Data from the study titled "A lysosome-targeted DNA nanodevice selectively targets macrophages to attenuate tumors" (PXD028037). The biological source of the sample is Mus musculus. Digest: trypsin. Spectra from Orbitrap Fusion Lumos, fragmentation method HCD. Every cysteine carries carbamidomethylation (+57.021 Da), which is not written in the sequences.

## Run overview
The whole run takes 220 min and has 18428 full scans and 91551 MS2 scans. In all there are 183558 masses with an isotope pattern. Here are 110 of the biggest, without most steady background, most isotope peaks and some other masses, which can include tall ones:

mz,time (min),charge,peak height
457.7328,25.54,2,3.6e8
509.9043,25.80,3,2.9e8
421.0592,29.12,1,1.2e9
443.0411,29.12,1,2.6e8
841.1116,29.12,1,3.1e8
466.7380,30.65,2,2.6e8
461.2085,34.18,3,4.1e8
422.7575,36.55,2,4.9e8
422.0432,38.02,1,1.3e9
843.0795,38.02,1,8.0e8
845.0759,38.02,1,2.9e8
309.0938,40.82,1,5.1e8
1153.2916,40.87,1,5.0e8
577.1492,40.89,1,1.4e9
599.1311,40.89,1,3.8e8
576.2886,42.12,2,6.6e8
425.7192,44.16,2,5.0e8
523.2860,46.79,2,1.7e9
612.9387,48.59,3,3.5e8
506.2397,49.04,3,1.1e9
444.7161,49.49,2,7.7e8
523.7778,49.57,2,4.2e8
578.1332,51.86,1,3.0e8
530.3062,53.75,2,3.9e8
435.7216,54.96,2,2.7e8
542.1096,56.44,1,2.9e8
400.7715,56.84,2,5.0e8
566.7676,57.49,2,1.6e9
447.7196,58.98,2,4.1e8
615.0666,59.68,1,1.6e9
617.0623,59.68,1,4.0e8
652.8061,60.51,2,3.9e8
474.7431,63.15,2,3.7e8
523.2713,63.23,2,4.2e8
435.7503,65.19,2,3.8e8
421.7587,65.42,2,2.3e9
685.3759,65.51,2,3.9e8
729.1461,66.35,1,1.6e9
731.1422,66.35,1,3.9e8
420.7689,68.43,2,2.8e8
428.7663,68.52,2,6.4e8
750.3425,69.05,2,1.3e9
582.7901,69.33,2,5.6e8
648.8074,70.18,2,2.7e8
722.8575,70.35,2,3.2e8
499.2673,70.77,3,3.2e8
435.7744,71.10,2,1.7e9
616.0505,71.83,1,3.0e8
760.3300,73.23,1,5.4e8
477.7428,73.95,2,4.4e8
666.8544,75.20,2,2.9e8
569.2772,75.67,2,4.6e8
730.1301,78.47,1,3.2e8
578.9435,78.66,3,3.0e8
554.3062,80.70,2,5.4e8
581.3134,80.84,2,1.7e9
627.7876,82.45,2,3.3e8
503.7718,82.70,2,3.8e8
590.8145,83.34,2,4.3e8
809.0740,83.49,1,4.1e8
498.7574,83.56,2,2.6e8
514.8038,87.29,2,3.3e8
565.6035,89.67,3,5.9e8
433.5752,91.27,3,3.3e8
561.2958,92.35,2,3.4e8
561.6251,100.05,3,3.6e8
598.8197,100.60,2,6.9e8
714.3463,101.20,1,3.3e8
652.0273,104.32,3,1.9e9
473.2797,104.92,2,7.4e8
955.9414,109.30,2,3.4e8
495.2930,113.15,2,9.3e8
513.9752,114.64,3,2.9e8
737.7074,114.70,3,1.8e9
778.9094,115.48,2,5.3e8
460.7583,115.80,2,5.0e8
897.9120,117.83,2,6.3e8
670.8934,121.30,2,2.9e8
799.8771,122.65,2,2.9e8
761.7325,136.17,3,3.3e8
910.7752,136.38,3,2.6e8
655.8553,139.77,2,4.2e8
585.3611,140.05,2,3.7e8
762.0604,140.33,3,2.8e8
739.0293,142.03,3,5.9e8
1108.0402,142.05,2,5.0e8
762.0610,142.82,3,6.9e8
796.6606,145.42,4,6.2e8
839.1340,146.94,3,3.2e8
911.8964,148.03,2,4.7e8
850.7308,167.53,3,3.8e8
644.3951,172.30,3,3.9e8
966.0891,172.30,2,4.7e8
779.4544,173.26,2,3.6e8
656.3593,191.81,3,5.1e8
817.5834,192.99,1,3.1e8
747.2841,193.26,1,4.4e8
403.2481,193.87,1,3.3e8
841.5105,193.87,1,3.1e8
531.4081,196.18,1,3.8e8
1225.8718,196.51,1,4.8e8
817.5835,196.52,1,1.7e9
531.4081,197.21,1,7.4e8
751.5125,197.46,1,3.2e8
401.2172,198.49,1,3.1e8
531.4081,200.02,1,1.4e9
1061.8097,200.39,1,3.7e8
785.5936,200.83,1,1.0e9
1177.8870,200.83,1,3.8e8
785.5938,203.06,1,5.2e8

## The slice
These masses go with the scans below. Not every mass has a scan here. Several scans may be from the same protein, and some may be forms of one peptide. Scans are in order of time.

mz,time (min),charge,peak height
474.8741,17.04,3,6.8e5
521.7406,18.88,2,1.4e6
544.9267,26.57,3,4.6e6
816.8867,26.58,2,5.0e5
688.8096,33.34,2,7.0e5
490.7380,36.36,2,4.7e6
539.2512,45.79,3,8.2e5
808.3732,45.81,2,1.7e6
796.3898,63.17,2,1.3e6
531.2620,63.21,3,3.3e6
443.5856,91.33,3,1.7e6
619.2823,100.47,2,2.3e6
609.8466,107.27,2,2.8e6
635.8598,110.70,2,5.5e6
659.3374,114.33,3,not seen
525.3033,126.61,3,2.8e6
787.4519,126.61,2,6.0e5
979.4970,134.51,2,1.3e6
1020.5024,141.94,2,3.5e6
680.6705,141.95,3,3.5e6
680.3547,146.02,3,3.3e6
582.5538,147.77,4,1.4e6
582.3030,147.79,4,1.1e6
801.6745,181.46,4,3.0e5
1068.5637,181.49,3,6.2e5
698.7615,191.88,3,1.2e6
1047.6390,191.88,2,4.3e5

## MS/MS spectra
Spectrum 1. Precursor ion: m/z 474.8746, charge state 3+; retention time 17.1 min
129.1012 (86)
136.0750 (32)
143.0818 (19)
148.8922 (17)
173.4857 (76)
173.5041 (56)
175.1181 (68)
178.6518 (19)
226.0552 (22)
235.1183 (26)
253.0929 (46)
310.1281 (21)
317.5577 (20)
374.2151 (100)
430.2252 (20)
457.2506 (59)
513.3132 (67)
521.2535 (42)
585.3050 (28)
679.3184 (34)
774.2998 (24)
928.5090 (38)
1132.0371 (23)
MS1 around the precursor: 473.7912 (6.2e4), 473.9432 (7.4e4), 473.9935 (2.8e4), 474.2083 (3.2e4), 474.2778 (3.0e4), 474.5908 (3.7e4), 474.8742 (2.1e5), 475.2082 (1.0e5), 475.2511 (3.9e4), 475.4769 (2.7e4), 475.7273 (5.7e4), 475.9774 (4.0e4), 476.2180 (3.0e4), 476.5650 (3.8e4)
Assignments: y3 = 374.2151 | y1 = 175.1181 | y4-CH4SO = 457.2506 | y4 = 521.2535 | imm(Y) = 136.0750 | b7 = 774.2998 | b2 = 143.0818
Proposed sequence: AADHYSEQM(+15.99)AQR
ID confidence: good, 90%

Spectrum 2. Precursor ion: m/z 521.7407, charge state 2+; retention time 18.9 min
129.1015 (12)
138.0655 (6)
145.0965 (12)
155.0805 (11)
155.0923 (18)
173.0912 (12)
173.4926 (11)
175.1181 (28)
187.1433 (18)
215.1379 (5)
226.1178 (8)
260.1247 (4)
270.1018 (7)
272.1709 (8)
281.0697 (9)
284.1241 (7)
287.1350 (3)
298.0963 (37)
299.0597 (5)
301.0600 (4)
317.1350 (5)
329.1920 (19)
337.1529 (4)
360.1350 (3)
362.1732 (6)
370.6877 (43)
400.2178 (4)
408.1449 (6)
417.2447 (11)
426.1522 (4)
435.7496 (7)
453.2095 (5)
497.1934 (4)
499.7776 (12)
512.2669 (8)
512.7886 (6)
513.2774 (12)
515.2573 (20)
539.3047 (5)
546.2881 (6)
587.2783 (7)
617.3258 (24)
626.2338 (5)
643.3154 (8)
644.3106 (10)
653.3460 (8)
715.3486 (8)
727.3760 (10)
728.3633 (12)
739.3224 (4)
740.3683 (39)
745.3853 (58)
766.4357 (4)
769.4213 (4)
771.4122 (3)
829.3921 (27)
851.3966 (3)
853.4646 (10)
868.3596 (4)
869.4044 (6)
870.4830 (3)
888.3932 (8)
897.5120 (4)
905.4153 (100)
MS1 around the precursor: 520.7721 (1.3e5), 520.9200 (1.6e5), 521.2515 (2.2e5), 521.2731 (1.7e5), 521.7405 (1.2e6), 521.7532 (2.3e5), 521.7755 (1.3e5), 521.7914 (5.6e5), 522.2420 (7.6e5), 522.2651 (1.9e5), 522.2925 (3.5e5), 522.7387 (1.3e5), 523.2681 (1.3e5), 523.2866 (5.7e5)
Assignments: y7 = 905.4153 | y6 = 745.3853 | b2 = 298.0963 | y1 = 175.1181 | y5 = 617.3258 | y6-NH3 = 728.3633 | y3 = 417.2447 | y6-H2O = 727.3760 | y7-NH3 = 888.3932 | a2 = 270.1018 | y4 = 546.2881 | b3-H2O = 408.1449 | b5 = 626.2338 | y7²⁺ = 453.2095 | b3 = 426.1522 | b7 = 868.3596 | y3-NH3 = 400.2178 | b6 = 739.3224 | b4 = 497.1934 | int CQA = 360.1350 | y2-NH3 = 287.1350
Proposed sequence: HCQAELER
ID confidence: firm, 99%
Likely co-fragmented peptide: ATEPQGEPGR (2+, m/z 521.25): b2 = 173.0912 | y3 = 329.1920 | y5 = 515.2573 | y6 = 643.3154 | y7 = 740.3683 | y8 = 869.4044

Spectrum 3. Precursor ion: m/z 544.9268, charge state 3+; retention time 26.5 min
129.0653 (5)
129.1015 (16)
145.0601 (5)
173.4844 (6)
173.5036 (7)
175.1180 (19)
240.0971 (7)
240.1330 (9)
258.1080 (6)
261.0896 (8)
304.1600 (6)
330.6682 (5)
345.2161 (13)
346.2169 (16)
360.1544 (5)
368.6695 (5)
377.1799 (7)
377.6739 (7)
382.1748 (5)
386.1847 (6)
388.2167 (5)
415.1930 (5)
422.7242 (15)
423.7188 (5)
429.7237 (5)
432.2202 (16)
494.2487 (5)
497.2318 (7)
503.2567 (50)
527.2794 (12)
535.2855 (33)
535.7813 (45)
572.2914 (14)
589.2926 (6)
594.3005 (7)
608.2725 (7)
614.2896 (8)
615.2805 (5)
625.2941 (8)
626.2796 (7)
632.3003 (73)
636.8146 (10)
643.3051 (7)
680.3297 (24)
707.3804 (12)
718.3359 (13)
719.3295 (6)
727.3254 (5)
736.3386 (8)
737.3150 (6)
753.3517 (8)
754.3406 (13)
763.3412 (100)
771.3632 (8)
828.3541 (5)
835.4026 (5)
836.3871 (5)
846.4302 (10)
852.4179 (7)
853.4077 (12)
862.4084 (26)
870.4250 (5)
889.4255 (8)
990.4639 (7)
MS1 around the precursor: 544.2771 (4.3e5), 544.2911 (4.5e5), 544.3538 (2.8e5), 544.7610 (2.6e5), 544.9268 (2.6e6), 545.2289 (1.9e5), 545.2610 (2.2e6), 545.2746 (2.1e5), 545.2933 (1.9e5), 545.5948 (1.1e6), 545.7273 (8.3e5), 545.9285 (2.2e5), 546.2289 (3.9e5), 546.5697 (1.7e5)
Assignments: y6 = 763.3412 | y5 = 632.3003 | y4 = 503.2567 | y7 = 862.4084 | y1 = 175.1180 | y3 = 432.2202 | b6-NH3 = 754.3406 | b7-NH3 = 853.4077 | b2-NH3 = 240.1330 | y5-H2O = 614.2896 | b6 = 771.3632 | b6-H2O = 753.3517 | int ME = 261.0896 | b5-H2O = 625.2941 | b4-NH3 = 497.2318 | b5-NH3 = 626.2796 | int EQ-H2O = 240.0971 | b5 = 643.3051 | b7-H2O = 852.4179 | b6-H2O²⁺ = 377.1799 | b6-NH3²⁺ = 377.6739 | y8 = 990.4639 | int EQ = 258.1080 | b6²⁺ = 386.1847 | y2 = 304.1600 | y6²⁺ = 382.1748 | y3-NH3 = 415.1930 | b7 = 870.4250
Proposed sequence: QKEQEQVMEAQER
ID confidence: firm, 99%

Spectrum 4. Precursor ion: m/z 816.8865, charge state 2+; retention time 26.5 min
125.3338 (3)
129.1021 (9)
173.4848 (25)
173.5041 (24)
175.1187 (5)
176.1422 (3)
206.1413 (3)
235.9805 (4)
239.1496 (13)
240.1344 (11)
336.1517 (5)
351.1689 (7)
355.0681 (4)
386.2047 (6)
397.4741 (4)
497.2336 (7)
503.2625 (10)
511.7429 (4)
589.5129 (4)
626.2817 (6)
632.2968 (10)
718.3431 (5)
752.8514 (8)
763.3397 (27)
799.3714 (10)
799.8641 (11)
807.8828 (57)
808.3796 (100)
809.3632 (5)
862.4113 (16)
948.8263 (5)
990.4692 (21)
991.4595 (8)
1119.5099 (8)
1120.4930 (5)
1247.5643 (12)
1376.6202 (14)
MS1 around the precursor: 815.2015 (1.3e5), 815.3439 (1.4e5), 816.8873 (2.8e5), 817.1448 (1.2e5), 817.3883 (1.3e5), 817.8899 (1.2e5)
The same neutral mass as scan 3, in a different charge state and at about the same time. Recurring here: that scan's y1, y4, y5, y6, y7 and y8.
Assignments: p-NH3²⁺ = 808.3796 | p-H2O²⁺ = 807.8828 | y6 = 763.3397 | y8 = 990.4692 | y7 = 862.4113 | y11 = 1376.6202 | b2-H2O = 239.1496 | y10 = 1247.5643 | b2-NH3 = 240.1344 | y4 = 503.2625 | y5 = 632.2968 | y12²⁺ = 752.8514 | y9 = 1119.5099 | b4-NH3 = 497.2336 | b3 = 386.2047 | b5-NH3 = 626.2817 | y1 = 175.1187
Proposed sequence: QKEQEQVMEAQER
ID confidence: firm, 99%

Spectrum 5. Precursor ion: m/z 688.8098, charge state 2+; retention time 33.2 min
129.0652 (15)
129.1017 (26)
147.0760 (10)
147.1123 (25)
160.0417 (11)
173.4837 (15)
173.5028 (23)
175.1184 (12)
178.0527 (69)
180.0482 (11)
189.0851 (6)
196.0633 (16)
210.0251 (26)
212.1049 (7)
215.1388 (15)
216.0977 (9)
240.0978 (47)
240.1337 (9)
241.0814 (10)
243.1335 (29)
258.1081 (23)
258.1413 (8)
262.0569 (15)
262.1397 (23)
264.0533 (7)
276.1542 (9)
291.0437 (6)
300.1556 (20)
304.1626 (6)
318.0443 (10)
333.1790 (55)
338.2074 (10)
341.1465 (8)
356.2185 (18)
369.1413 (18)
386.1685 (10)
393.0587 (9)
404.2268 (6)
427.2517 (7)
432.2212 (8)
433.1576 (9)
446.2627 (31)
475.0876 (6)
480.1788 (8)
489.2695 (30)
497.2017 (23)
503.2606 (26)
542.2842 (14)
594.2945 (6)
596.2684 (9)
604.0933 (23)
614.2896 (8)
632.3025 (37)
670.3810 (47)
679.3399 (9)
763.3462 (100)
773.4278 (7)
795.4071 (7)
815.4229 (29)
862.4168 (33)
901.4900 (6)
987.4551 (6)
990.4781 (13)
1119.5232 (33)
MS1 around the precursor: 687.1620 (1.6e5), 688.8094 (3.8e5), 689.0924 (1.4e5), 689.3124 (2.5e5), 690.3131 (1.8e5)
Relative to scan 4, the neutral mass is about 256.15 Da lighter. Shared peaks include that scan's y1, y4, y5, y6, y7, y8 and y9.
Assignments: y6 = 763.3462 | b2-H2O = 240.0978 | y5 = 632.3025 | y9 = 1119.5232 | y7 = 862.4168 | y4 = 503.2606 | b4-H2O = 497.2017 | b2 = 258.1081 | b3-H2O = 369.1413 | y8 = 990.4781 | y1 = 175.1184 | int QEQ = 386.1685 | b2-NH3 = 241.0814 | b5-H2O = 596.2684 | y3 = 432.2212 | b5 = 614.2896 | y2 = 304.1626
Proposed sequence: EQEQVMEAQER
ID confidence: firm, 99%

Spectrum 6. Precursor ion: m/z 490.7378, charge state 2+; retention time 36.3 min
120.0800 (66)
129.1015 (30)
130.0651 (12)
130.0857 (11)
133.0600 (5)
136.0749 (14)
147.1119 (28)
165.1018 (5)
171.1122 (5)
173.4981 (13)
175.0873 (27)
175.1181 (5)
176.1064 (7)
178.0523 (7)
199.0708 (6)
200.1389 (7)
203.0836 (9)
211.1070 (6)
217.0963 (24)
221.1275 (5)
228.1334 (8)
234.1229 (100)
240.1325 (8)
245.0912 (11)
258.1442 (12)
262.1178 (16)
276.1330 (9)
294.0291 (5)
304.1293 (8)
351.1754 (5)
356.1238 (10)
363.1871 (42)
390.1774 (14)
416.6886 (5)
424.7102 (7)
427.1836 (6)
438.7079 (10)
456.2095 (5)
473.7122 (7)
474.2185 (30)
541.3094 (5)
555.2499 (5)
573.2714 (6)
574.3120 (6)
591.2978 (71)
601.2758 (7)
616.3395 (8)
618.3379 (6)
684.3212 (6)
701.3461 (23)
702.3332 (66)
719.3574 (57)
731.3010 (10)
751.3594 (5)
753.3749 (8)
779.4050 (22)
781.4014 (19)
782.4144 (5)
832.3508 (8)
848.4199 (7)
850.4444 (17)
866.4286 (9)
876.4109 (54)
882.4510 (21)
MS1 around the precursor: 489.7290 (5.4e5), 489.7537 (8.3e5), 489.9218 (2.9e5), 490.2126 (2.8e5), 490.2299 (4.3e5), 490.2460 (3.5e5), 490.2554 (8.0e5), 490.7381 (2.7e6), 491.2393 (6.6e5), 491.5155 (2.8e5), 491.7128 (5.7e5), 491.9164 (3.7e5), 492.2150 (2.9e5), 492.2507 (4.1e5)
Assignments: a2 = 234.1229 | y5 = 591.2978 | y6-NH3 = 702.3332 | imm(F) = 120.0800 | y6 = 719.3574 | y3 = 363.1871 | y1-H2O = 129.1015 | y4-H2O = 474.2185 | y1 = 147.1119 | y6-H2O = 701.3461 | b2 = 262.1178 | b3 = 390.1774 | y2-H2O = 258.1442 | b2-NH3 = 245.0912 | y1-NH3 = 130.0857 | y7 = 866.4286 | int FQ = 276.1330 | int QV = 228.1334 | y7-H2O = 848.4199 | y7-H2O²⁺ = 424.7102 | int QV-CO = 200.1389 | y6-H2O²⁺ = 351.1754
Proposed sequence: NFQVESEK
ID confidence: firm, 99%

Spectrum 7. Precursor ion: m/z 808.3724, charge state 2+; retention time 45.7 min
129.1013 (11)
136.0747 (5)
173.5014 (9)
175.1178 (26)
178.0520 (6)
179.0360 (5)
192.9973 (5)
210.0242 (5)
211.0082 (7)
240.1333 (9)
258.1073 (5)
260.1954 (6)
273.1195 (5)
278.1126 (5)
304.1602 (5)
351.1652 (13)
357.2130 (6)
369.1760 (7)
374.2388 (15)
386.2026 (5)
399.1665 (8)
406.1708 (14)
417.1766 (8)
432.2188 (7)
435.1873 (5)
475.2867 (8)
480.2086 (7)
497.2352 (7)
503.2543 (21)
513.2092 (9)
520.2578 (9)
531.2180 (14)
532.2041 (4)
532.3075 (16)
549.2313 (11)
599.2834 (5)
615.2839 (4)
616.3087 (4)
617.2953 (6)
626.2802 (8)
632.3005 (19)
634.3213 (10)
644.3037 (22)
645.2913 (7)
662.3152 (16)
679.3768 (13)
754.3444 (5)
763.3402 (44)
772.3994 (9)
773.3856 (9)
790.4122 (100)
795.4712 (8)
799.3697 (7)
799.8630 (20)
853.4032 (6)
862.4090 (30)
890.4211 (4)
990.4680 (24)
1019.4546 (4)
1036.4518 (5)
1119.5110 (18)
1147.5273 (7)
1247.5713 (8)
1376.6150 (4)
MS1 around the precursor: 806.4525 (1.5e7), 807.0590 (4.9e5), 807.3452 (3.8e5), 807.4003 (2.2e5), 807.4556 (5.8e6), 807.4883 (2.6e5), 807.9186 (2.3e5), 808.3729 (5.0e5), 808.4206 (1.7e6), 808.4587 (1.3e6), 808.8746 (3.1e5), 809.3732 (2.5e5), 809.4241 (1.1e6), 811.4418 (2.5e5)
Against scan 4, this peptide measures about 17.03 Da lighter. The peaks in common include scan 4's y4, y5, y6, y7, y8, y9, y10 and y11. Shifted by that mass: scan 4's b3 to 369.1760.
Assignments: y6 = 763.3402 | y7 = 862.4090 | y1 = 175.1178 | y8 = 990.4680 | y4 = 503.2543 | p-NH3²⁺ = 799.8630 | y5 = 632.3005 | y9 = 1119.5110 | b3-H2O = 351.1652 | b2 = 240.1333 | b5 = 626.2802 | y10 = 1247.5713 | b4 = 497.2352 | y3 = 432.2188 | p-H2O²⁺ = 799.3697 | b3 = 369.1760 | b4-NH3 = 480.2086 | b7 = 853.4032 | int EQ = 258.1073 | int KEQ = 386.2026 | b6 = 754.3444 | y2 = 304.1602 | y11 = 1376.6150
Proposed sequence: (-17.03)-QKEQEQVMEAQER
ID confidence: firm, 99%

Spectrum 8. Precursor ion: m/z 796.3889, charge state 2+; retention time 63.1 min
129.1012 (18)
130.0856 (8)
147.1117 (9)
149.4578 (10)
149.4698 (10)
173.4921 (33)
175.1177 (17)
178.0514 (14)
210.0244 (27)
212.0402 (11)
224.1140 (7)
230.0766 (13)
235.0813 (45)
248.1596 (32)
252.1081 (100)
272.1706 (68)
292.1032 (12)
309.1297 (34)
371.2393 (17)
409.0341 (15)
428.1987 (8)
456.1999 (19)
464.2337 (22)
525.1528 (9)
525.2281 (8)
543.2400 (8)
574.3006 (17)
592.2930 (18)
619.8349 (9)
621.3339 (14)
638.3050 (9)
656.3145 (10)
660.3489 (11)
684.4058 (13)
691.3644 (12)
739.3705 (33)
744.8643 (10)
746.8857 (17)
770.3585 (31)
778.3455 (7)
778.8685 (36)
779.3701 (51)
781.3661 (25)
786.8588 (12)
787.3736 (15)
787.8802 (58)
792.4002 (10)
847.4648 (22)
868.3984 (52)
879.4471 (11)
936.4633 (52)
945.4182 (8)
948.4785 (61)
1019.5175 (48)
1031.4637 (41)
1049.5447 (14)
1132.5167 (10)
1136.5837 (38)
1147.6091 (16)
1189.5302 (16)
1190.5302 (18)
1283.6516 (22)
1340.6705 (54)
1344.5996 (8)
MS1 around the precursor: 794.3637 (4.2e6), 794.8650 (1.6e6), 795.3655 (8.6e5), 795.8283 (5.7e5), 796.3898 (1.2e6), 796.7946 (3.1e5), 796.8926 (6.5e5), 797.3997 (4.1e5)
Assignments: b2 = 252.1081 | p-NH3²⁺ = 787.8802 | y13 = 1340.6705 | y9 = 936.4633 | b2-NH3 = 235.0813 | y11 = 1136.5837 | b3 = 309.1297 | y14²⁺ = 739.3705 | y2 = 248.1596 | y12 = 1283.6516 | y4 = 464.2337 | b4 = 456.1999 | y5 = 592.2930 | y1-H2O = 129.1012 | p-H2O²⁺ = 787.3736 | y10 = 1049.5447 | y6 = 691.3644 | b3-NH3 = 292.1032 | y8 = 879.4471 | b6 = 656.3145 | y7 = 792.4002 | y1 = 147.1117 | b6-H2O = 638.3050 | y1-NH3 = 130.0856 | b5 = 543.2400 | b5-H2O = 525.2281 | b13 = 1344.5996 | a2 = 224.1140
Proposed sequence: NHGFSLGSTVQSETK
ID confidence: firm, 99%

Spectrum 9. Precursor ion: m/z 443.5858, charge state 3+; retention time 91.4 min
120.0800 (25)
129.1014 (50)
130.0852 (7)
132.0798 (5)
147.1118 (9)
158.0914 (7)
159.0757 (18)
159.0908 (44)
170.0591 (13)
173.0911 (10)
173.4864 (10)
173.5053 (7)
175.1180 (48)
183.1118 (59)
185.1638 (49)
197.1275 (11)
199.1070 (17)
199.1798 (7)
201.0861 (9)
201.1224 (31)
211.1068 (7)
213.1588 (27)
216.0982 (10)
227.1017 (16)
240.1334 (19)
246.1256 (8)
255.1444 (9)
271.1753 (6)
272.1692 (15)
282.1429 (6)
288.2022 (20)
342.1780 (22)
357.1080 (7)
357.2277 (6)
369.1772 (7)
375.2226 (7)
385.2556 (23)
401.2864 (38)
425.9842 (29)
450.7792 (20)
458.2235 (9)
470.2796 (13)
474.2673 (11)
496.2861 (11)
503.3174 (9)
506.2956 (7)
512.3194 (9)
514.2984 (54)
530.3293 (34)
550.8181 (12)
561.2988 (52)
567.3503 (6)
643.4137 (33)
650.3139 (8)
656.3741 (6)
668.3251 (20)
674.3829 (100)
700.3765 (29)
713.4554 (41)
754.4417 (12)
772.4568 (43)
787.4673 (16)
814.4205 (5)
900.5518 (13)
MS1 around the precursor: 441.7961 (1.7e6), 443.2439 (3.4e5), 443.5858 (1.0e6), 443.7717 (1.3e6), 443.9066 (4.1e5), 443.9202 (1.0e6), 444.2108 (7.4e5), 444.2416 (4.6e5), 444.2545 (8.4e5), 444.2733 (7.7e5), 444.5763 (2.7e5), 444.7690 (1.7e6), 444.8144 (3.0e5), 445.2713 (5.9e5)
Assignments: y1 = 175.1180 | y6 = 772.4568 | y3 = 401.2864 | y4 = 530.3293 | y5 = 643.4137 | a2 = 201.1224 | b6-H2O = 668.3251 | y2 = 288.2022 | y7²⁺ = 450.7792 | y7 = 900.5518 | y9²⁺ = 550.8181 | y6-H2O = 754.4417 | y4-H2O = 512.3194 | int AEKE = 458.2235 | b2-H2O = 211.1068 | y1-NH3 = 158.0914 | y8-H2O²⁺ = 506.2956 | b3-H2O = 282.1429 | y2-NH3 = 271.1753
Proposed sequence: EVAEKELELLR
ID confidence: firm, 99%

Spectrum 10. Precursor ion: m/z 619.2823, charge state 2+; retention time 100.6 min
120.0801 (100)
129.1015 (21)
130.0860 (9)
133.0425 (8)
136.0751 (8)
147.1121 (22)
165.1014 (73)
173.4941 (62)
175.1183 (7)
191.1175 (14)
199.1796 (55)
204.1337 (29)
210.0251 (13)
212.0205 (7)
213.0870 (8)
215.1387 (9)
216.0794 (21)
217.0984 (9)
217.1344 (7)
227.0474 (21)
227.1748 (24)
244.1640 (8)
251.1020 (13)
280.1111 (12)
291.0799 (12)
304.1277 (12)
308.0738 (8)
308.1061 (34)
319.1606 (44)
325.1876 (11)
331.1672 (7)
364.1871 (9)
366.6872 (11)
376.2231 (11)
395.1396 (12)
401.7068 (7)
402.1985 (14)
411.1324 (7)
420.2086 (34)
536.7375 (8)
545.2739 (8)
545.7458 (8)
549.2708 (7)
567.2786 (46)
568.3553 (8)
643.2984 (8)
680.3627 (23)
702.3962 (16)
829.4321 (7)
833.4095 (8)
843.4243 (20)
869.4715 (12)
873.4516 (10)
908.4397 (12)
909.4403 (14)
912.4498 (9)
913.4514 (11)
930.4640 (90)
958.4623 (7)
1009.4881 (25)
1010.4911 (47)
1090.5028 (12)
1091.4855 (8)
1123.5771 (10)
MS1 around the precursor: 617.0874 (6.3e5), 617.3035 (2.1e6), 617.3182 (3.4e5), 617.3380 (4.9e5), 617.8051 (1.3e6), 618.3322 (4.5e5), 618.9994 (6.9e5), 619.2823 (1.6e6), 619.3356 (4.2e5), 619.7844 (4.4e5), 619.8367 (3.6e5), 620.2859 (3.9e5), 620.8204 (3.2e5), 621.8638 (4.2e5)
Assignments: imm(F) = 120.0801 | y8 = 930.4640 | y5 = 567.2786 | y3 = 319.1606 | b2 = 308.1061 | y4 = 420.2086 | y2 = 204.1337 | y6 = 680.3627 | y1 = 147.1121 | y1-H2O = 129.1015 | y7 = 843.4243 | y4-H2O = 402.1985 | int SY = 251.1020 | a2 = 280.1111 | b3 = 395.1396 | y9 = 1090.5028 | y8-H2O = 912.4498 | int SYI = 364.1871 | y1-NH3 = 130.0860 | imm(C(cam)) = 133.0425 | y9²⁺ = 545.7458 | imm(Y) = 136.0751 | y9-H2O²⁺ = 536.7375 | int CSY = 411.1324 | y5-H2O = 549.2708
Proposed sequence: FCSYIFTN(+0.98)GK
ID confidence: firm, 99%

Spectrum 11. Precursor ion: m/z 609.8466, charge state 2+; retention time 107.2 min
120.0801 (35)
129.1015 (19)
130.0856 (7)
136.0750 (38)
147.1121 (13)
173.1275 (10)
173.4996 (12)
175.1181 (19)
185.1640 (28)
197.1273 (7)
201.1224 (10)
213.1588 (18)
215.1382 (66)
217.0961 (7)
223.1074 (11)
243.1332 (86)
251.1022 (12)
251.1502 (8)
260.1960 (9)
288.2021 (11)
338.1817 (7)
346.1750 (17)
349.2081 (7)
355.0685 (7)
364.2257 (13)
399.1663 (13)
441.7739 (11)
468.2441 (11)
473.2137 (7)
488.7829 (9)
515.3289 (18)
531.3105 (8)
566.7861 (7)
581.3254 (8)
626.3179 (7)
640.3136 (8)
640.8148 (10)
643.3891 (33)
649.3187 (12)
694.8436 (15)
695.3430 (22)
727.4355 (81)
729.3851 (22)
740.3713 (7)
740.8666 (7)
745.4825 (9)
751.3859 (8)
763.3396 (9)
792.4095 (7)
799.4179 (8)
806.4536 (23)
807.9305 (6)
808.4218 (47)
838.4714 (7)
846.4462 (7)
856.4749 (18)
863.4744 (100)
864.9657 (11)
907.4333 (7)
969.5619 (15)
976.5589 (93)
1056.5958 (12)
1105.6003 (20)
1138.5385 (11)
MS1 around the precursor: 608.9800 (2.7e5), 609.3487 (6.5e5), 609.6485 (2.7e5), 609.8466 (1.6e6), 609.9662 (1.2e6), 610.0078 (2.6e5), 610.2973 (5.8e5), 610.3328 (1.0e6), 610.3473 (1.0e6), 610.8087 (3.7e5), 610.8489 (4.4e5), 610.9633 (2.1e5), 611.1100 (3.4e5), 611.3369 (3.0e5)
Assignments: y7 = 863.4744 | y8 = 976.5589 | b2 = 243.1332 | a2 = 215.1382 | imm(Y) = 136.0750 | y5 = 643.3891 | int VL-CO = 185.1640 | y6 = 806.4536 | y9 = 1105.6003 | y1 = 175.1181 | int VL = 213.1588 | y4 = 515.3289 | y2 = 288.2021 | y8²⁺ = 488.7829 | y7-NH3 = 846.4462
Proposed sequence: IELGYQQVLR
ID confidence: firm, 99%
Likely co-fragmented peptide: YSLEPVAAELK (2+, m/z 610.33): y1 = 147.1121 | b2 = 251.1022 | y2 = 260.1960 | y5 = 531.3105 | y7 = 727.4355 | y8 = 856.4749 | y9 = 969.5619 | y10 = 1056.5958

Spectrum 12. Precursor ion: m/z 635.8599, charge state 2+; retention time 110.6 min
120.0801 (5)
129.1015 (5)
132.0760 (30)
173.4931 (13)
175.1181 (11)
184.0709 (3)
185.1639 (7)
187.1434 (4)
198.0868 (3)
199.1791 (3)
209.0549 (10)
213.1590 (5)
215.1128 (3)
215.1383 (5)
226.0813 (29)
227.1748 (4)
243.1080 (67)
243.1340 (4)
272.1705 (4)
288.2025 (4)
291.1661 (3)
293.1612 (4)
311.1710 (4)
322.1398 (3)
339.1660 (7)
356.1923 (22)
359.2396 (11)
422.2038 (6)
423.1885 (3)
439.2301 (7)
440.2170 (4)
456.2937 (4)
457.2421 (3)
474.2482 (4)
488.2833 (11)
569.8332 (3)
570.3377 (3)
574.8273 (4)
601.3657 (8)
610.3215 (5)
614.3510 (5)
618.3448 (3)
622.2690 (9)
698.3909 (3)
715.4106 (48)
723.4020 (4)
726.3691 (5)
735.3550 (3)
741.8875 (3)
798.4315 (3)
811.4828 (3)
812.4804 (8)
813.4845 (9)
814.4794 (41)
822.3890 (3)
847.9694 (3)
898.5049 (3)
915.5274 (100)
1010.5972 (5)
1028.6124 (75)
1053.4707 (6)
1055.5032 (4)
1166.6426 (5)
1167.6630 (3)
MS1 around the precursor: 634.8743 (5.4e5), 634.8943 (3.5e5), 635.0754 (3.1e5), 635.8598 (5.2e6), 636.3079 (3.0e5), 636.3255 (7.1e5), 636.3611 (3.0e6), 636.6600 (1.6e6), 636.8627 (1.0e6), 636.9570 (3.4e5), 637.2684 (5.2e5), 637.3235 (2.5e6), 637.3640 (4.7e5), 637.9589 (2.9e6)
Assignments: y8 = 915.5274 | y9 = 1028.6124 | b2 = 243.1080 | y6 = 715.4106 | y7 = 814.4794 | b2-NH3 = 226.0813 | b3 = 356.1923 | y4 = 488.2833 | y1 = 175.1181 | y3 = 359.2396 | y5 = 601.3657 | b4-H2O = 439.2301 | b3-NH3 = 339.1660 | int LT = 215.1383 | y9-H2O = 1010.5972 | b4-NH3 = 440.2170 | int LE = 243.1340 | int LT-CO = 187.1434 | y2 = 288.2025 | y10-H2O²⁺ isotope = 570.3377 | y6-NH3 = 698.3909 | a2 = 215.1128 | y8-NH3 = 898.5049 | y10-H2O²⁺ = 569.8332 | b4 = 457.2421
Proposed sequence: NQLTVNLEAIR
ID confidence: firm, 99%

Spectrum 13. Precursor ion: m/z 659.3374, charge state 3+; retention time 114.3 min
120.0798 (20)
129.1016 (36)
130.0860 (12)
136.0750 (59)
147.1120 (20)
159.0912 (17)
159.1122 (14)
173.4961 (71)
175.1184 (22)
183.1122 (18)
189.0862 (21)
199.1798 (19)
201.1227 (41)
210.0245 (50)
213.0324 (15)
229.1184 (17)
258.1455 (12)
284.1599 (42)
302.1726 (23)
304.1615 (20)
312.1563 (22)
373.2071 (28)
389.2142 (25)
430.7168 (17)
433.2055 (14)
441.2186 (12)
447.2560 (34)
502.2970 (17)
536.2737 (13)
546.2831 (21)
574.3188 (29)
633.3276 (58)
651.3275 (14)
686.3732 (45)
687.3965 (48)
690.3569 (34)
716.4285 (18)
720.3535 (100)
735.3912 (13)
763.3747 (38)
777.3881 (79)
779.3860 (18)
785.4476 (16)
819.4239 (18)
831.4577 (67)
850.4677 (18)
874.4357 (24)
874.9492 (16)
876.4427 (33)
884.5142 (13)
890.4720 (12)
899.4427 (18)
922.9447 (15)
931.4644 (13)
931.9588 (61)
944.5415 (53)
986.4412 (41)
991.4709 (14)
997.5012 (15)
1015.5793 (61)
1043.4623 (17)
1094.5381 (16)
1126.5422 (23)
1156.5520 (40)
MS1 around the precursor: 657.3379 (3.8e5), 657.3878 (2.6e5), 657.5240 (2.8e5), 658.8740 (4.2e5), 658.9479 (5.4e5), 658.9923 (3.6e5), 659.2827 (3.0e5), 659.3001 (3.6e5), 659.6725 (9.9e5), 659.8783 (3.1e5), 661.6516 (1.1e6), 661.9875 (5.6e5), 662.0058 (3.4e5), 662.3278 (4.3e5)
Assignments: y16²⁺ = 931.9588 | imm(Y) = 136.0750 | y6 = 687.3965 | a2 = 201.1227 | y1-H2O = 129.1016 | y5 = 574.3188 | y15²⁺ = 874.4357 | b10 = 1126.5422 | y1 = 147.1120 | y7 = 850.4677 | b2 = 229.1184 | y9 = 1094.5381 | b9 = 997.5012 | y16-H2O²⁺ = 922.9447 | y1-NH3 = 130.0860 | a3 = 258.1455
Proposed sequence: LN(+0.98)GRPITEDEYLENALK
ID confidence: firm, 98%

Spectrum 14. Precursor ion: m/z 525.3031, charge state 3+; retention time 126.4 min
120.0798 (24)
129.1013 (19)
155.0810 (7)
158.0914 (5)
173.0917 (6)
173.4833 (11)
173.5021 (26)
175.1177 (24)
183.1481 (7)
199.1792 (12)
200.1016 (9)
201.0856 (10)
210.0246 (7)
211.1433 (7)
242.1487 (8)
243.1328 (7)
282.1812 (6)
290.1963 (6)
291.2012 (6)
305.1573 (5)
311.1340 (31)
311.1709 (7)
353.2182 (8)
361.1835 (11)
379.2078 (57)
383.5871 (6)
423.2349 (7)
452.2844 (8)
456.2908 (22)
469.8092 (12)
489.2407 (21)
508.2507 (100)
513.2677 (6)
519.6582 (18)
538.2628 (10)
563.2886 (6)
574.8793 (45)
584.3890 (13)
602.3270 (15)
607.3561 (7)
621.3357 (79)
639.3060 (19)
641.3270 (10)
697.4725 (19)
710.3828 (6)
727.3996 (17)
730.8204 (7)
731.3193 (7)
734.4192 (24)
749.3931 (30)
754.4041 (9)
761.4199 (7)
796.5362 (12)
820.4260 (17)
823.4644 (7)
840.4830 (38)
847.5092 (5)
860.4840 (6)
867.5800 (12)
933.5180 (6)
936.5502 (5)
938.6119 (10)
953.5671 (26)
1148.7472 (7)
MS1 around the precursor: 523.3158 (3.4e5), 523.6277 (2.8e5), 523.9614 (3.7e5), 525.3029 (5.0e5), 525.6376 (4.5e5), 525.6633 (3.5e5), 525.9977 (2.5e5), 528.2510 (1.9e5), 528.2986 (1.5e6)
Assignments: y4 = 508.2507 | y5 = 621.3357 | y3 = 379.2078 | b7 = 840.4830 | b8 = 953.5671 | y1 = 175.1177 | y6 = 734.4192 | imm(F) = 120.0798 | b6 = 727.3996 | b4-NH3 = 452.2844 | int EL = 243.1328 | y5²⁺ = 311.1709 | y1-NH3 = 158.0914 | y2-NH3 = 305.1573 | y7 = 847.5092
Proposed sequence: LKVQEELLIEGFR
ID confidence: firm, 98%
Likely co-fragmented peptide: QAQVPLAAVIKPLAR (3+, m/z 525.66): b2 = 200.1016 | y4 = 456.2908 | y5 = 584.3890 | y6 = 697.4725 | y7 = 796.5362 | y8 = 867.5800 | y9 = 938.6119 | y11 = 1148.7472

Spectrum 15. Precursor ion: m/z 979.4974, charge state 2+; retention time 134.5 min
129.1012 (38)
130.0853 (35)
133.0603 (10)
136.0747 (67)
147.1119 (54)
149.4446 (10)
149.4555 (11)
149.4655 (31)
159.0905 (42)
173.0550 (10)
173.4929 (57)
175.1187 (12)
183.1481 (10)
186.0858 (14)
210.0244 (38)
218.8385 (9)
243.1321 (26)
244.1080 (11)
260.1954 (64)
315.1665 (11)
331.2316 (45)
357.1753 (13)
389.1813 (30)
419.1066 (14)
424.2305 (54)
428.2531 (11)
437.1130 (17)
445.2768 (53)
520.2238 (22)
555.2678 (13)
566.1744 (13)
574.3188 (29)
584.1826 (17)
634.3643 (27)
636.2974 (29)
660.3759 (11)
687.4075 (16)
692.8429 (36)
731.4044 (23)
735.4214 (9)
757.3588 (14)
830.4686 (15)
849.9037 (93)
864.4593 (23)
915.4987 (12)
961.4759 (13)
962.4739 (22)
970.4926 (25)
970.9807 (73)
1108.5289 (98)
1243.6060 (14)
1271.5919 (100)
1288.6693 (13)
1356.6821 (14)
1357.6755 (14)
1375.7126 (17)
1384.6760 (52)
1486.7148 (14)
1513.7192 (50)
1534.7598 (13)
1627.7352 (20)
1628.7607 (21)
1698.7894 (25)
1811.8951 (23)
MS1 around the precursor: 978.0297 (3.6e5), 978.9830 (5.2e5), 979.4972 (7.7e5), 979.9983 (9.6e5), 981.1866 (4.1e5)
Against scan 13, this peptide measures about 18.01 Da lighter. Shared peaks include that scan's y1, y5 and y6. Shifted by that mass: scan 13's b10 to 1108.5289.
Assignments: b11 = 1271.5919 | b10 = 1108.5289 | b15²⁺ = 849.9037 | p-NH3²⁺ = 970.9807 | imm(Y) = 136.0747 | y2 = 260.1954 | y1 = 147.1119 | b4 = 424.2305 | y4 = 445.2768 | b12 = 1384.6760 | b13 = 1513.7192 | y3 = 331.2316 | y1-H2O = 129.1012 | b12²⁺ = 692.8429 | y1-NH3 = 130.0853 | b11²⁺ = 636.2974 | y5 = 574.3188 | b6 = 634.3643 | int LE = 243.1321 | p-H2O²⁺ = 970.4926 | b15 = 1698.7894 | b16 = 1811.8951 | b8 = 864.4593 | b9-NH3 = 962.4739 | b14 = 1627.7352 | y6 = 687.4075 | b13²⁺ = 757.3588 | a12 isotope = 1357.6755 | a12 = 1356.6821 | int NA = 186.0858 | b9-H2O = 961.4759 | y13 = 1534.7598 | int LEN = 357.1753 | y4-NH3 = 428.2531 | b7 = 735.4214
Proposed sequence: LN(-17.03)GRPITEDEYLENALK
ID confidence: fair, 70%

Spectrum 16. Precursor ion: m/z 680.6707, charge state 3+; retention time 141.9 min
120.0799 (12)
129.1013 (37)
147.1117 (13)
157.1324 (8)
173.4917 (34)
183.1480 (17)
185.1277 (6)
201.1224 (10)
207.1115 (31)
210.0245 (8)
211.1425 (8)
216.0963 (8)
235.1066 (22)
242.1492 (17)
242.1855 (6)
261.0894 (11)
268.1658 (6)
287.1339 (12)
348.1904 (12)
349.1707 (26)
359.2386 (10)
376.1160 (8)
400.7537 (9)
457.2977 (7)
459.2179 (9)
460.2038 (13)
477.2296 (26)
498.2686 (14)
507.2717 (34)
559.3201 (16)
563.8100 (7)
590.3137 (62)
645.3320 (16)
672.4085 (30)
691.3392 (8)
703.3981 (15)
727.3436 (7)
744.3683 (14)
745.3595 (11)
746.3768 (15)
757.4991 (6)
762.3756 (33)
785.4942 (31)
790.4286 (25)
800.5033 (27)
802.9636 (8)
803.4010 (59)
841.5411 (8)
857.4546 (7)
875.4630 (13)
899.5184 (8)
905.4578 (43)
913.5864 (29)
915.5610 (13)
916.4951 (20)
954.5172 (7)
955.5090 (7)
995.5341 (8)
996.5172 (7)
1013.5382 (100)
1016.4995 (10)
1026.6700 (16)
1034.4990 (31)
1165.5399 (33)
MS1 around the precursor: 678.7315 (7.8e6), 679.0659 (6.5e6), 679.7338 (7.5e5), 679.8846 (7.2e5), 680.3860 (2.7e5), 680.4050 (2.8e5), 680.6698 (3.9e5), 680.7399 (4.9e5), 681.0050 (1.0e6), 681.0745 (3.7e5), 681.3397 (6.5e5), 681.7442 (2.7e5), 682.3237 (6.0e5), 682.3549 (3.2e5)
Assignments: y5 = 590.3137 | y8 = 905.4578 | y1-H2O = 129.1013 | b7 = 762.3756 | y10 = 1165.5399 | y9 = 1034.4990 | a2 = 207.1115 | y4 = 477.2296 | y3 = 349.1707 | y7 = 790.4286 | b2 = 235.1066 | y6 = 703.3981 | b7-H2O = 744.3683 | y1 = 147.1117 | b8 = 875.4630 | y4-NH3 = 460.2038 | int SQA = 287.1339 | imm(F) = 120.0799 | b3 = 348.1904 | b4-NH3 = 459.2179 | b6 = 691.3392 | int MED = 376.1160 | b8-H2O = 857.4546
Proposed sequence: SFLQSQAIMEDSILQSDK
ID confidence: firm, 99%

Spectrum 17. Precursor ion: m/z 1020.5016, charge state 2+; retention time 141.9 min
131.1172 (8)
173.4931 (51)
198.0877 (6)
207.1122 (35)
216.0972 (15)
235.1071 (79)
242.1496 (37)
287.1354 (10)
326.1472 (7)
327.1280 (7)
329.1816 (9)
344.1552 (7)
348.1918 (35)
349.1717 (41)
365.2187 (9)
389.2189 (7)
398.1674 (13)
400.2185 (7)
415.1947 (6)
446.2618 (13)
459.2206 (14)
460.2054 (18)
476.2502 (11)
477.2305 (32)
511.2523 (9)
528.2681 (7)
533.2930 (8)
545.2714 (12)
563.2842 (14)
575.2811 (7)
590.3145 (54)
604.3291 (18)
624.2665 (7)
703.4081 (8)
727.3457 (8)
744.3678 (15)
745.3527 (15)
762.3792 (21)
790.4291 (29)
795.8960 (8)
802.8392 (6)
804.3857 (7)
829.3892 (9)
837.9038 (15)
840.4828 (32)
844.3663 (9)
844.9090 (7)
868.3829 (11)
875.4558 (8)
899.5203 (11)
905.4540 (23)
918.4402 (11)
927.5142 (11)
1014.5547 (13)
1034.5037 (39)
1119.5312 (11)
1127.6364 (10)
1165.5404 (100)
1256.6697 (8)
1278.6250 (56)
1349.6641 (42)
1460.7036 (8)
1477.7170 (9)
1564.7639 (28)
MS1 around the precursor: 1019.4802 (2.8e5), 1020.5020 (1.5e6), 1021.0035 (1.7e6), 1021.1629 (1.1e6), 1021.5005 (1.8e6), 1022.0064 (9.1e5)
The same neutral mass as scan 16, at another charge and at about the same time. Shared peaks include that scan's b8, y3, y4, y5, y7, y8, y9 and y10.
Assignments: y10 = 1165.5404 | b2 = 235.1071 | y11 = 1278.6250 | y5 = 590.3145 | y12 = 1349.6641 | y3 = 349.1717 | y9 = 1034.5037 | int LQ = 242.1496 | a2 = 207.1122 | b3 = 348.1918 | y4 = 477.2305 | y7 = 790.4291 | y14 = 1564.7639 | y8 = 905.4540 | b7 = 762.3792 | y4-NH3 = 460.2054 | int QS = 216.0972 | b7-NH3 = 745.3527 | b7-H2O = 744.3678 | y15-H2O²⁺ = 837.9038 | b4-NH3 = 459.2206 | b5 = 563.2842 | b5-H2O = 545.2714 | b4 = 476.2502 | int SQA = 287.1354 | y13 = 1477.7170 | int LQS = 329.1816 | y13-NH3 = 1460.7036 | b8 = 875.4558 | int QSQ-H2O = 326.1472 | int SQAI = 400.2185 | int QSQ = 344.1552 | int FLQ = 389.2189 | int QS-H2O = 198.0877 | int QSQA = 415.1947
Proposed sequence: SFLQSQAIMEDSILQSDK
ID confidence: firm, 99%

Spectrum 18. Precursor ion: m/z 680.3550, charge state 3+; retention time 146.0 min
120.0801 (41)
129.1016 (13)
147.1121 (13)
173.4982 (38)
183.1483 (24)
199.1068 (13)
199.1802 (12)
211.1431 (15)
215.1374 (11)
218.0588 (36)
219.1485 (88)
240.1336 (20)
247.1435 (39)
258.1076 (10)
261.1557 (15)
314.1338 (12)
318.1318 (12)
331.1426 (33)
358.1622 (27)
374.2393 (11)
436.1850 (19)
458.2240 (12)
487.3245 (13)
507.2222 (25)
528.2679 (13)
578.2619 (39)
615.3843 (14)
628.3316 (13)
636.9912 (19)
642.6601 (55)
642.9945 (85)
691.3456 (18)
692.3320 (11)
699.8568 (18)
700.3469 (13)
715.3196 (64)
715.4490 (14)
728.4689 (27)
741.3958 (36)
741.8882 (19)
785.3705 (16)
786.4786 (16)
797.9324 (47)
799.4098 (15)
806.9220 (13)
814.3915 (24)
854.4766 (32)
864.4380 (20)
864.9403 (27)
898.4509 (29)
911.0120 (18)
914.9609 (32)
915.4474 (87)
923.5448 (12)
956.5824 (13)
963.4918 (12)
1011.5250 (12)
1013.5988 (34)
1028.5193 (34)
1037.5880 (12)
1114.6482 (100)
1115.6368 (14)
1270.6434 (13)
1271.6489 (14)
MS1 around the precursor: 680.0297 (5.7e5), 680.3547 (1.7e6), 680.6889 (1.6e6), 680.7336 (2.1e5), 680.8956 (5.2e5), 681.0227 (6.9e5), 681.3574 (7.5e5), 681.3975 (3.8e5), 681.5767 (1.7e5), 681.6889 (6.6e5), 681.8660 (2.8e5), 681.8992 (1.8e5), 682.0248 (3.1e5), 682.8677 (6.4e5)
Assignments: y8 = 915.4474 | y17³⁺ isotope = 642.9945 | y6 = 715.3196 | y17³⁺ = 642.6601 | y5 = 578.2619 | y9 = 1028.5193 | y16²⁺ = 914.9609 | b8 = 898.4509 | y15²⁺ isotope = 864.9403 | y6²⁺ = 358.1622 | y4 = 507.2222 | y7 = 814.3915 | a2 = 183.1483 | y15²⁺ = 864.4380 | y3 = 436.1850 | y12-NH3²⁺ = 691.3456 | y12²⁺ = 699.8568 | b2 = 211.1431 | y11 isotope = 1271.6489 | y1 = 147.1121 | y14²⁺ = 806.9220 | y11 = 1270.6434 | y1-H2O = 129.1016 | b5 = 528.2679 | int PTD = 314.1338 | y17²⁺ = 963.4918 | b9 = 1011.5250 | int TDT = 318.1318 | y8²⁺ = 458.2240
Proposed sequence: LPTDTLQELLTVHAACEK
ID confidence: firm, 99%
Likely co-fragmented peptide: GCLILSDELNHASLVLGAR (3+, m/z 680.03): b2 = 218.0588 | b3 = 331.1426 | y7 = 715.4490 | y8 = 786.4786 | y9 = 923.5448 | y10 = 1037.5880

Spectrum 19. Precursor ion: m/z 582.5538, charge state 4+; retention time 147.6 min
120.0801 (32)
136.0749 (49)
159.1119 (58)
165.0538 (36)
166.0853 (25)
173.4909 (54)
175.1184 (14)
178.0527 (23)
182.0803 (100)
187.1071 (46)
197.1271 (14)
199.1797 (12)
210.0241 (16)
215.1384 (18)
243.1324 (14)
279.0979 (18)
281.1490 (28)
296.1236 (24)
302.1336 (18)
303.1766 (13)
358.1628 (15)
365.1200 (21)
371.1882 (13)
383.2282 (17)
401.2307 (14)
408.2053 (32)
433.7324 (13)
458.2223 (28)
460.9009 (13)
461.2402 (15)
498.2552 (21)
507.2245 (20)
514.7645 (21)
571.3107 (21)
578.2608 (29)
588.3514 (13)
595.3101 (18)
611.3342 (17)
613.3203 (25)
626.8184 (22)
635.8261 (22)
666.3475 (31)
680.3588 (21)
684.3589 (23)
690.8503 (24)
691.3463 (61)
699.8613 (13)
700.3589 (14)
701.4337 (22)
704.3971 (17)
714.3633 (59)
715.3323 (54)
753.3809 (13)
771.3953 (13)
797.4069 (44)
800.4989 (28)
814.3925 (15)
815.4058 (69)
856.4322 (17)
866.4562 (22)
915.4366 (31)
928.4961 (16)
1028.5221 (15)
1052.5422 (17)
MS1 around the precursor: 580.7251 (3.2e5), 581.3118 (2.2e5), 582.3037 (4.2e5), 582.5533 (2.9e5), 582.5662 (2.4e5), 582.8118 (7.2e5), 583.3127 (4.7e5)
Assignments: b7 = 815.4058 | y12-NH3²⁺ = 691.3463 | b6 = 714.3633 | y6 = 715.3323 | b7-H2O = 797.4069 | b7²⁺ = 408.2053 | y8 = 915.4366 | y5 = 578.2608 | y8²⁺ = 458.2223 | y12-H2O²⁺ = 690.8503 | b18³⁺ = 684.3589 | b15-NH3²⁺ = 866.4562 | y11-H2O²⁺ = 626.8184 | y11²⁺ = 635.8261 | y9²⁺ = 514.7645 | y18³⁺ = 680.3588 | y10²⁺ = 571.3107 | y4 = 507.2245 | int TL = 215.1384 | b3-H2O = 383.2282 | b8 = 928.4961 | y7 = 814.3925 | y6²⁺ = 358.1628 | y9 = 1028.5221 | int TL-H2O = 197.1271 | y12²⁺ isotope = 700.3589 | int EL = 243.1324 | b3 = 401.2307 | y12²⁺ = 699.8613
Proposed sequence: MRLPTDTLQELLTVHAACEK isolated at M+1
ID confidence: firm, 99%

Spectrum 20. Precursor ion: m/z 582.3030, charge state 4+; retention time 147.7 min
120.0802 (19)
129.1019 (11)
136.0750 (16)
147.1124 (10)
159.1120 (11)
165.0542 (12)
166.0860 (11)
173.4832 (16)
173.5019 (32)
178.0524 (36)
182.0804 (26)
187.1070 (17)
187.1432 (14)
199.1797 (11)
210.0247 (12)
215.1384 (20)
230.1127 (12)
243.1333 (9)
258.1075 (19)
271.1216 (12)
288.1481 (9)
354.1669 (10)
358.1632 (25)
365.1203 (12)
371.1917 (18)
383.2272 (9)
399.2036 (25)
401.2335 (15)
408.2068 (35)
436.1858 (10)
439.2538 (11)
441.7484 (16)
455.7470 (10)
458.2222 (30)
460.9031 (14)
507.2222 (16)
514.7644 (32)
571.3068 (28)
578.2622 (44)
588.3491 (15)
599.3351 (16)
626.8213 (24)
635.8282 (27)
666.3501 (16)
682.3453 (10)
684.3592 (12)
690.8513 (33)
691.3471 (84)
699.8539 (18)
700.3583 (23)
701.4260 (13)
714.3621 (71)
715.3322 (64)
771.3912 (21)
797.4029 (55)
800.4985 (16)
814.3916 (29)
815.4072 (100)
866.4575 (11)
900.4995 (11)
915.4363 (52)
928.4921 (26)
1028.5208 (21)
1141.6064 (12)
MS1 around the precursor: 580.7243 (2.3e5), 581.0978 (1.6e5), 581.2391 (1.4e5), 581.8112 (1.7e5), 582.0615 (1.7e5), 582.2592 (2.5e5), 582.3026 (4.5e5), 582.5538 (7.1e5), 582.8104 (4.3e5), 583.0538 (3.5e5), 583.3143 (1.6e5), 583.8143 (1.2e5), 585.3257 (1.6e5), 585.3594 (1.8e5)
Relative to scan 18, this peptide measures about 287.14 Da heavier. The peaks in common include that scan's y4, y5, y6²⁺, y7, y8, y8²⁺, y9 and y12²⁺. Shifted by that mass: that scan's b5 to 815.4072 (b7 here).
Assignments: b7 = 815.4072 | y12-NH3²⁺ = 691.3471 | b6 = 714.3621 | b7-H2O = 797.4029 | y8 = 915.4363 | y5 = 578.2622 | b7²⁺ = 408.2068 | y12-H2O²⁺ = 690.8513 | y9²⁺ = 514.7644 | y8²⁺ = 458.2222 | y7 = 814.3916 | y10²⁺ = 571.3068 | y11²⁺ = 635.8282 | b8 = 928.4921 | b7-H2O²⁺ = 399.2036 | y6²⁺ = 358.1632 | y11-H2O²⁺ = 626.8213 | y12²⁺ isotope = 700.3583 | y9 = 1028.5208 | int TL = 215.1384 | int QE = 258.1075 | y12²⁺ = 699.8539 | int LQE = 371.1917 | y4 = 507.2222 | b5 = 599.3351 | b3 = 401.2335 | int TL-CO = 187.1432 | b2-NH3 = 271.1216 | y10 = 1141.6064 | int QE-CO = 230.1127 | b18³⁺ = 684.3592 | b15-NH3²⁺ = 866.4575 | y1-H2O = 129.1019 | a8 = 900.4995 | y3 = 436.1858 | y1 = 147.1124 | b8-H2O²⁺ = 455.7470 | b3-H2O = 383.2272 | b2 = 288.1481 | int EL = 243.1333
Proposed sequence: MRLPTDTLQELLTVHAACEK
ID confidence: firm, 99%

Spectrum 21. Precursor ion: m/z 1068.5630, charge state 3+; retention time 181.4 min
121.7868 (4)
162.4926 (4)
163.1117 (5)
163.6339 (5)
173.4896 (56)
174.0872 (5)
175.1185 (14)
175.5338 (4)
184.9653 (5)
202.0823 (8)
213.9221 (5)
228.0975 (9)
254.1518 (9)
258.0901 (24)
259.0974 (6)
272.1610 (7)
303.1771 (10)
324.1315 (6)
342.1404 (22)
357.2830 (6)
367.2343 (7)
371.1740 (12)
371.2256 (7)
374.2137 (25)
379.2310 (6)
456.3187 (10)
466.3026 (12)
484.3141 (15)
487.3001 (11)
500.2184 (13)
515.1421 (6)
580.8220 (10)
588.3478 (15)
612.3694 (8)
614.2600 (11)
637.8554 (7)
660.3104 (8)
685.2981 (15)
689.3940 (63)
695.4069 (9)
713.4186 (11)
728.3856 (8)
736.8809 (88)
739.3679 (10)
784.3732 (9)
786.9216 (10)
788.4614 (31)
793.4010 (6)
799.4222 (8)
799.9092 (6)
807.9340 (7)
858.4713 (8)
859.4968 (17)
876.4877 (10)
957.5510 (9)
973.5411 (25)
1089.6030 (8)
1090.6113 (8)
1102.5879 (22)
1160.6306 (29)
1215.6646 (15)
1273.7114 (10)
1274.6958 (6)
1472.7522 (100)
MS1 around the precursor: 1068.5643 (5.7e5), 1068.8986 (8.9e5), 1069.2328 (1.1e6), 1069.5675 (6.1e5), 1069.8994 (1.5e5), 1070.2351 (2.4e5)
Assignments: y13 = 1472.7522 | y13²⁺ = 736.8809 | y6 = 689.3940 | y7 = 788.4614 | b11 = 1160.6306 | y9 = 973.5411 | y3 = 374.2137 | int PC = 258.0901 | y10 = 1102.5879 | y8 = 859.4968 | int PCLENA = 685.2981 | y11 = 1215.6646 | b5 = 484.3141 | y5 = 588.3478 | y1 = 175.1185 | int PCLE = 500.2184 | int PCL = 371.1740 | b5-H2O = 466.3026 | y4 = 487.3001 | b7 = 713.4186 | int PCLEN = 614.2600 | b8 = 876.4877 | y2 = 303.1771 | b12 = 1273.7114 | a5 = 456.3187 | b9-H2O = 957.5510 | b7-H2O = 695.4069 | b3-H2O = 254.1518 | b6 = 612.3694 | b10 isotope = 1090.6113 | b10 = 1089.6030 | b8-H2O = 858.4713 | int NS = 202.0823 | int GTLV = 371.2256 | b3 = 272.1610 | b4-H2O = 367.2343 | int NS-CO = 174.0872
Proposed sequence: LGTLVQTYVNAINSGTVPCLENAVTTLAQR
ID confidence: firm, 99%

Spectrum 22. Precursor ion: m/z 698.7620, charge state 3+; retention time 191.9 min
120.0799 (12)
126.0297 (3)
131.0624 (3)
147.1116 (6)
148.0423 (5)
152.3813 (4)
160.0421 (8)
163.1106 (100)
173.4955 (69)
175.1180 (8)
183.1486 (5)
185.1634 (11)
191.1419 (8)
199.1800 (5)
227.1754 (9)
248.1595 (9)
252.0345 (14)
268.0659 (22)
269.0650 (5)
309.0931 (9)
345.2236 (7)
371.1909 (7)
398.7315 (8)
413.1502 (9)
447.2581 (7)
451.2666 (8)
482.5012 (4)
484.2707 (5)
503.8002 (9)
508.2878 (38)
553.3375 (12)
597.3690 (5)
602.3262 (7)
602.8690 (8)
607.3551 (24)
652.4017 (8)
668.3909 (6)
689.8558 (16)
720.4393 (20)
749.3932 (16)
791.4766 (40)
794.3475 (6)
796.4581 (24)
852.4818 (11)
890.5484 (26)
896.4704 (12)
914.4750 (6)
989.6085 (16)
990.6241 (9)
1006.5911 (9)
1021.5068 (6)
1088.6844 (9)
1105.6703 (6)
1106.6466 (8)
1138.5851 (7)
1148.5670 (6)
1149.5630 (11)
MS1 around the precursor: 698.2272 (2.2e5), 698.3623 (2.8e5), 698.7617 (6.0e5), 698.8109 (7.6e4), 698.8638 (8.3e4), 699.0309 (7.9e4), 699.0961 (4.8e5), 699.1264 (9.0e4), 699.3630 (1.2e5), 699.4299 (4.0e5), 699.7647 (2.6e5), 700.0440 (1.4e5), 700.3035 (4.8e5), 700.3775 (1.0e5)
Assignments: y7 = 791.4766 | y4 = 508.2878 | y8 = 890.5484 | y5 = 607.3551 | b7 = 796.4581 | y6 = 720.4393 | y9 = 989.6085 | y10 = 1088.6844 | b2 = 227.1754 | b9 = 1006.5911 | y1 = 175.1180 | y3 = 451.2666 | int LEQ = 371.1909 | b6 = 668.3909 | b10 = 1105.6703 | b4 = 484.2707 | b5 = 597.3690 | a2 = 199.1800
Proposed sequence: ILEQIAQPLVVVAIVGLYR
ID confidence: firm, 99%

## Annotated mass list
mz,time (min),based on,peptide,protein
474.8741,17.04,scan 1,AADHYSEQM(+15.99)AQR,Gbp3 (or a close relative)
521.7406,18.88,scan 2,HCQAELER,Gbp3
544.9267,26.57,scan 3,QKEQEQVMEAQER,Gbp3
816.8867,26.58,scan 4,QKEQEQVMEAQER,Gbp3
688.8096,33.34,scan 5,EQEQVMEAQER,Gbp3
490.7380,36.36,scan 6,NFQVESEK,Gbp3
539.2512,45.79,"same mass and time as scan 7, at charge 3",(-17.03)-QKEQEQVMEAQER,Gbp3
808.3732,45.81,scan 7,(-17.03)-QKEQEQVMEAQER,Gbp3
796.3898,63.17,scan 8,NHGFSLGSTVQSETK,Gbp3
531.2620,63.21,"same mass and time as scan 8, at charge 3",NHGFSLGSTVQSETK,Gbp3
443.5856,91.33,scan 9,EVAEKELELLR,Gbp3
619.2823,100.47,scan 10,FCSYIFTN(+0.98)GK,Gbp3
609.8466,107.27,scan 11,IELGYQQVLR,Gbp3
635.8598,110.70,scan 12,NQLTVNLEAIR,Gbp3
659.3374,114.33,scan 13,LN(+0.98)GRPITEDEYLENALK,Gbp3
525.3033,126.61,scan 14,LKVQEELLIEGFR,Gbp3
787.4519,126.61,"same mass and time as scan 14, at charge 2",LKVQEELLIEGFR,Gbp3
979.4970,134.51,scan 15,LN(-17.03)GRPITEDEYLENALK (uncertain),"Gbp3, if the peptide is right"
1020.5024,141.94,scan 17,SFLQSQAIMEDSILQSDK,Gbp3
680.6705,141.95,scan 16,SFLQSQAIMEDSILQSDK,Gbp3
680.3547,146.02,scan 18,LPTDTLQELLTVHAACEK,Gbp3
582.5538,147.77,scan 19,MRLPTDTLQELLTVHAACEK isolated at M+1,Gbp3
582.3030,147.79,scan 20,MRLPTDTLQELLTVHAACEK,Gbp3
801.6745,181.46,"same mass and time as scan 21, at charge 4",LGTLVQTYVNAINSGTVPCLENAVTTLAQR,Gbp3
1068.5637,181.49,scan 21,LGTLVQTYVNAINSGTVPCLENAVTTLAQR,Gbp3
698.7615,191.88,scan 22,ILEQIAQPLVVVAIVGLYR,Gbp3
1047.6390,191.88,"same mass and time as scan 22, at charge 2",ILEQIAQPLVVVAIVGLYR,Gbp3

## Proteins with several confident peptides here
- Scans 1, 2, 3, 4, 5, 6, 7, 8, 9, 10, 11, 12, 13, 14, 16, 17, 18, 19, 20, 21 and 22: 17 peptides of Guanylate-binding protein 3 (Gbp3, Q61107). These scans cover residues 13-42, 56-70, 183-199, 254-271, 286-315, 324-355, 399-406, 436-445, 456-473, 490-500, 503-515 and 547-559 of its 620 residues. 1 of the peptides could also come from a close relative. Scan 15 may belong here too.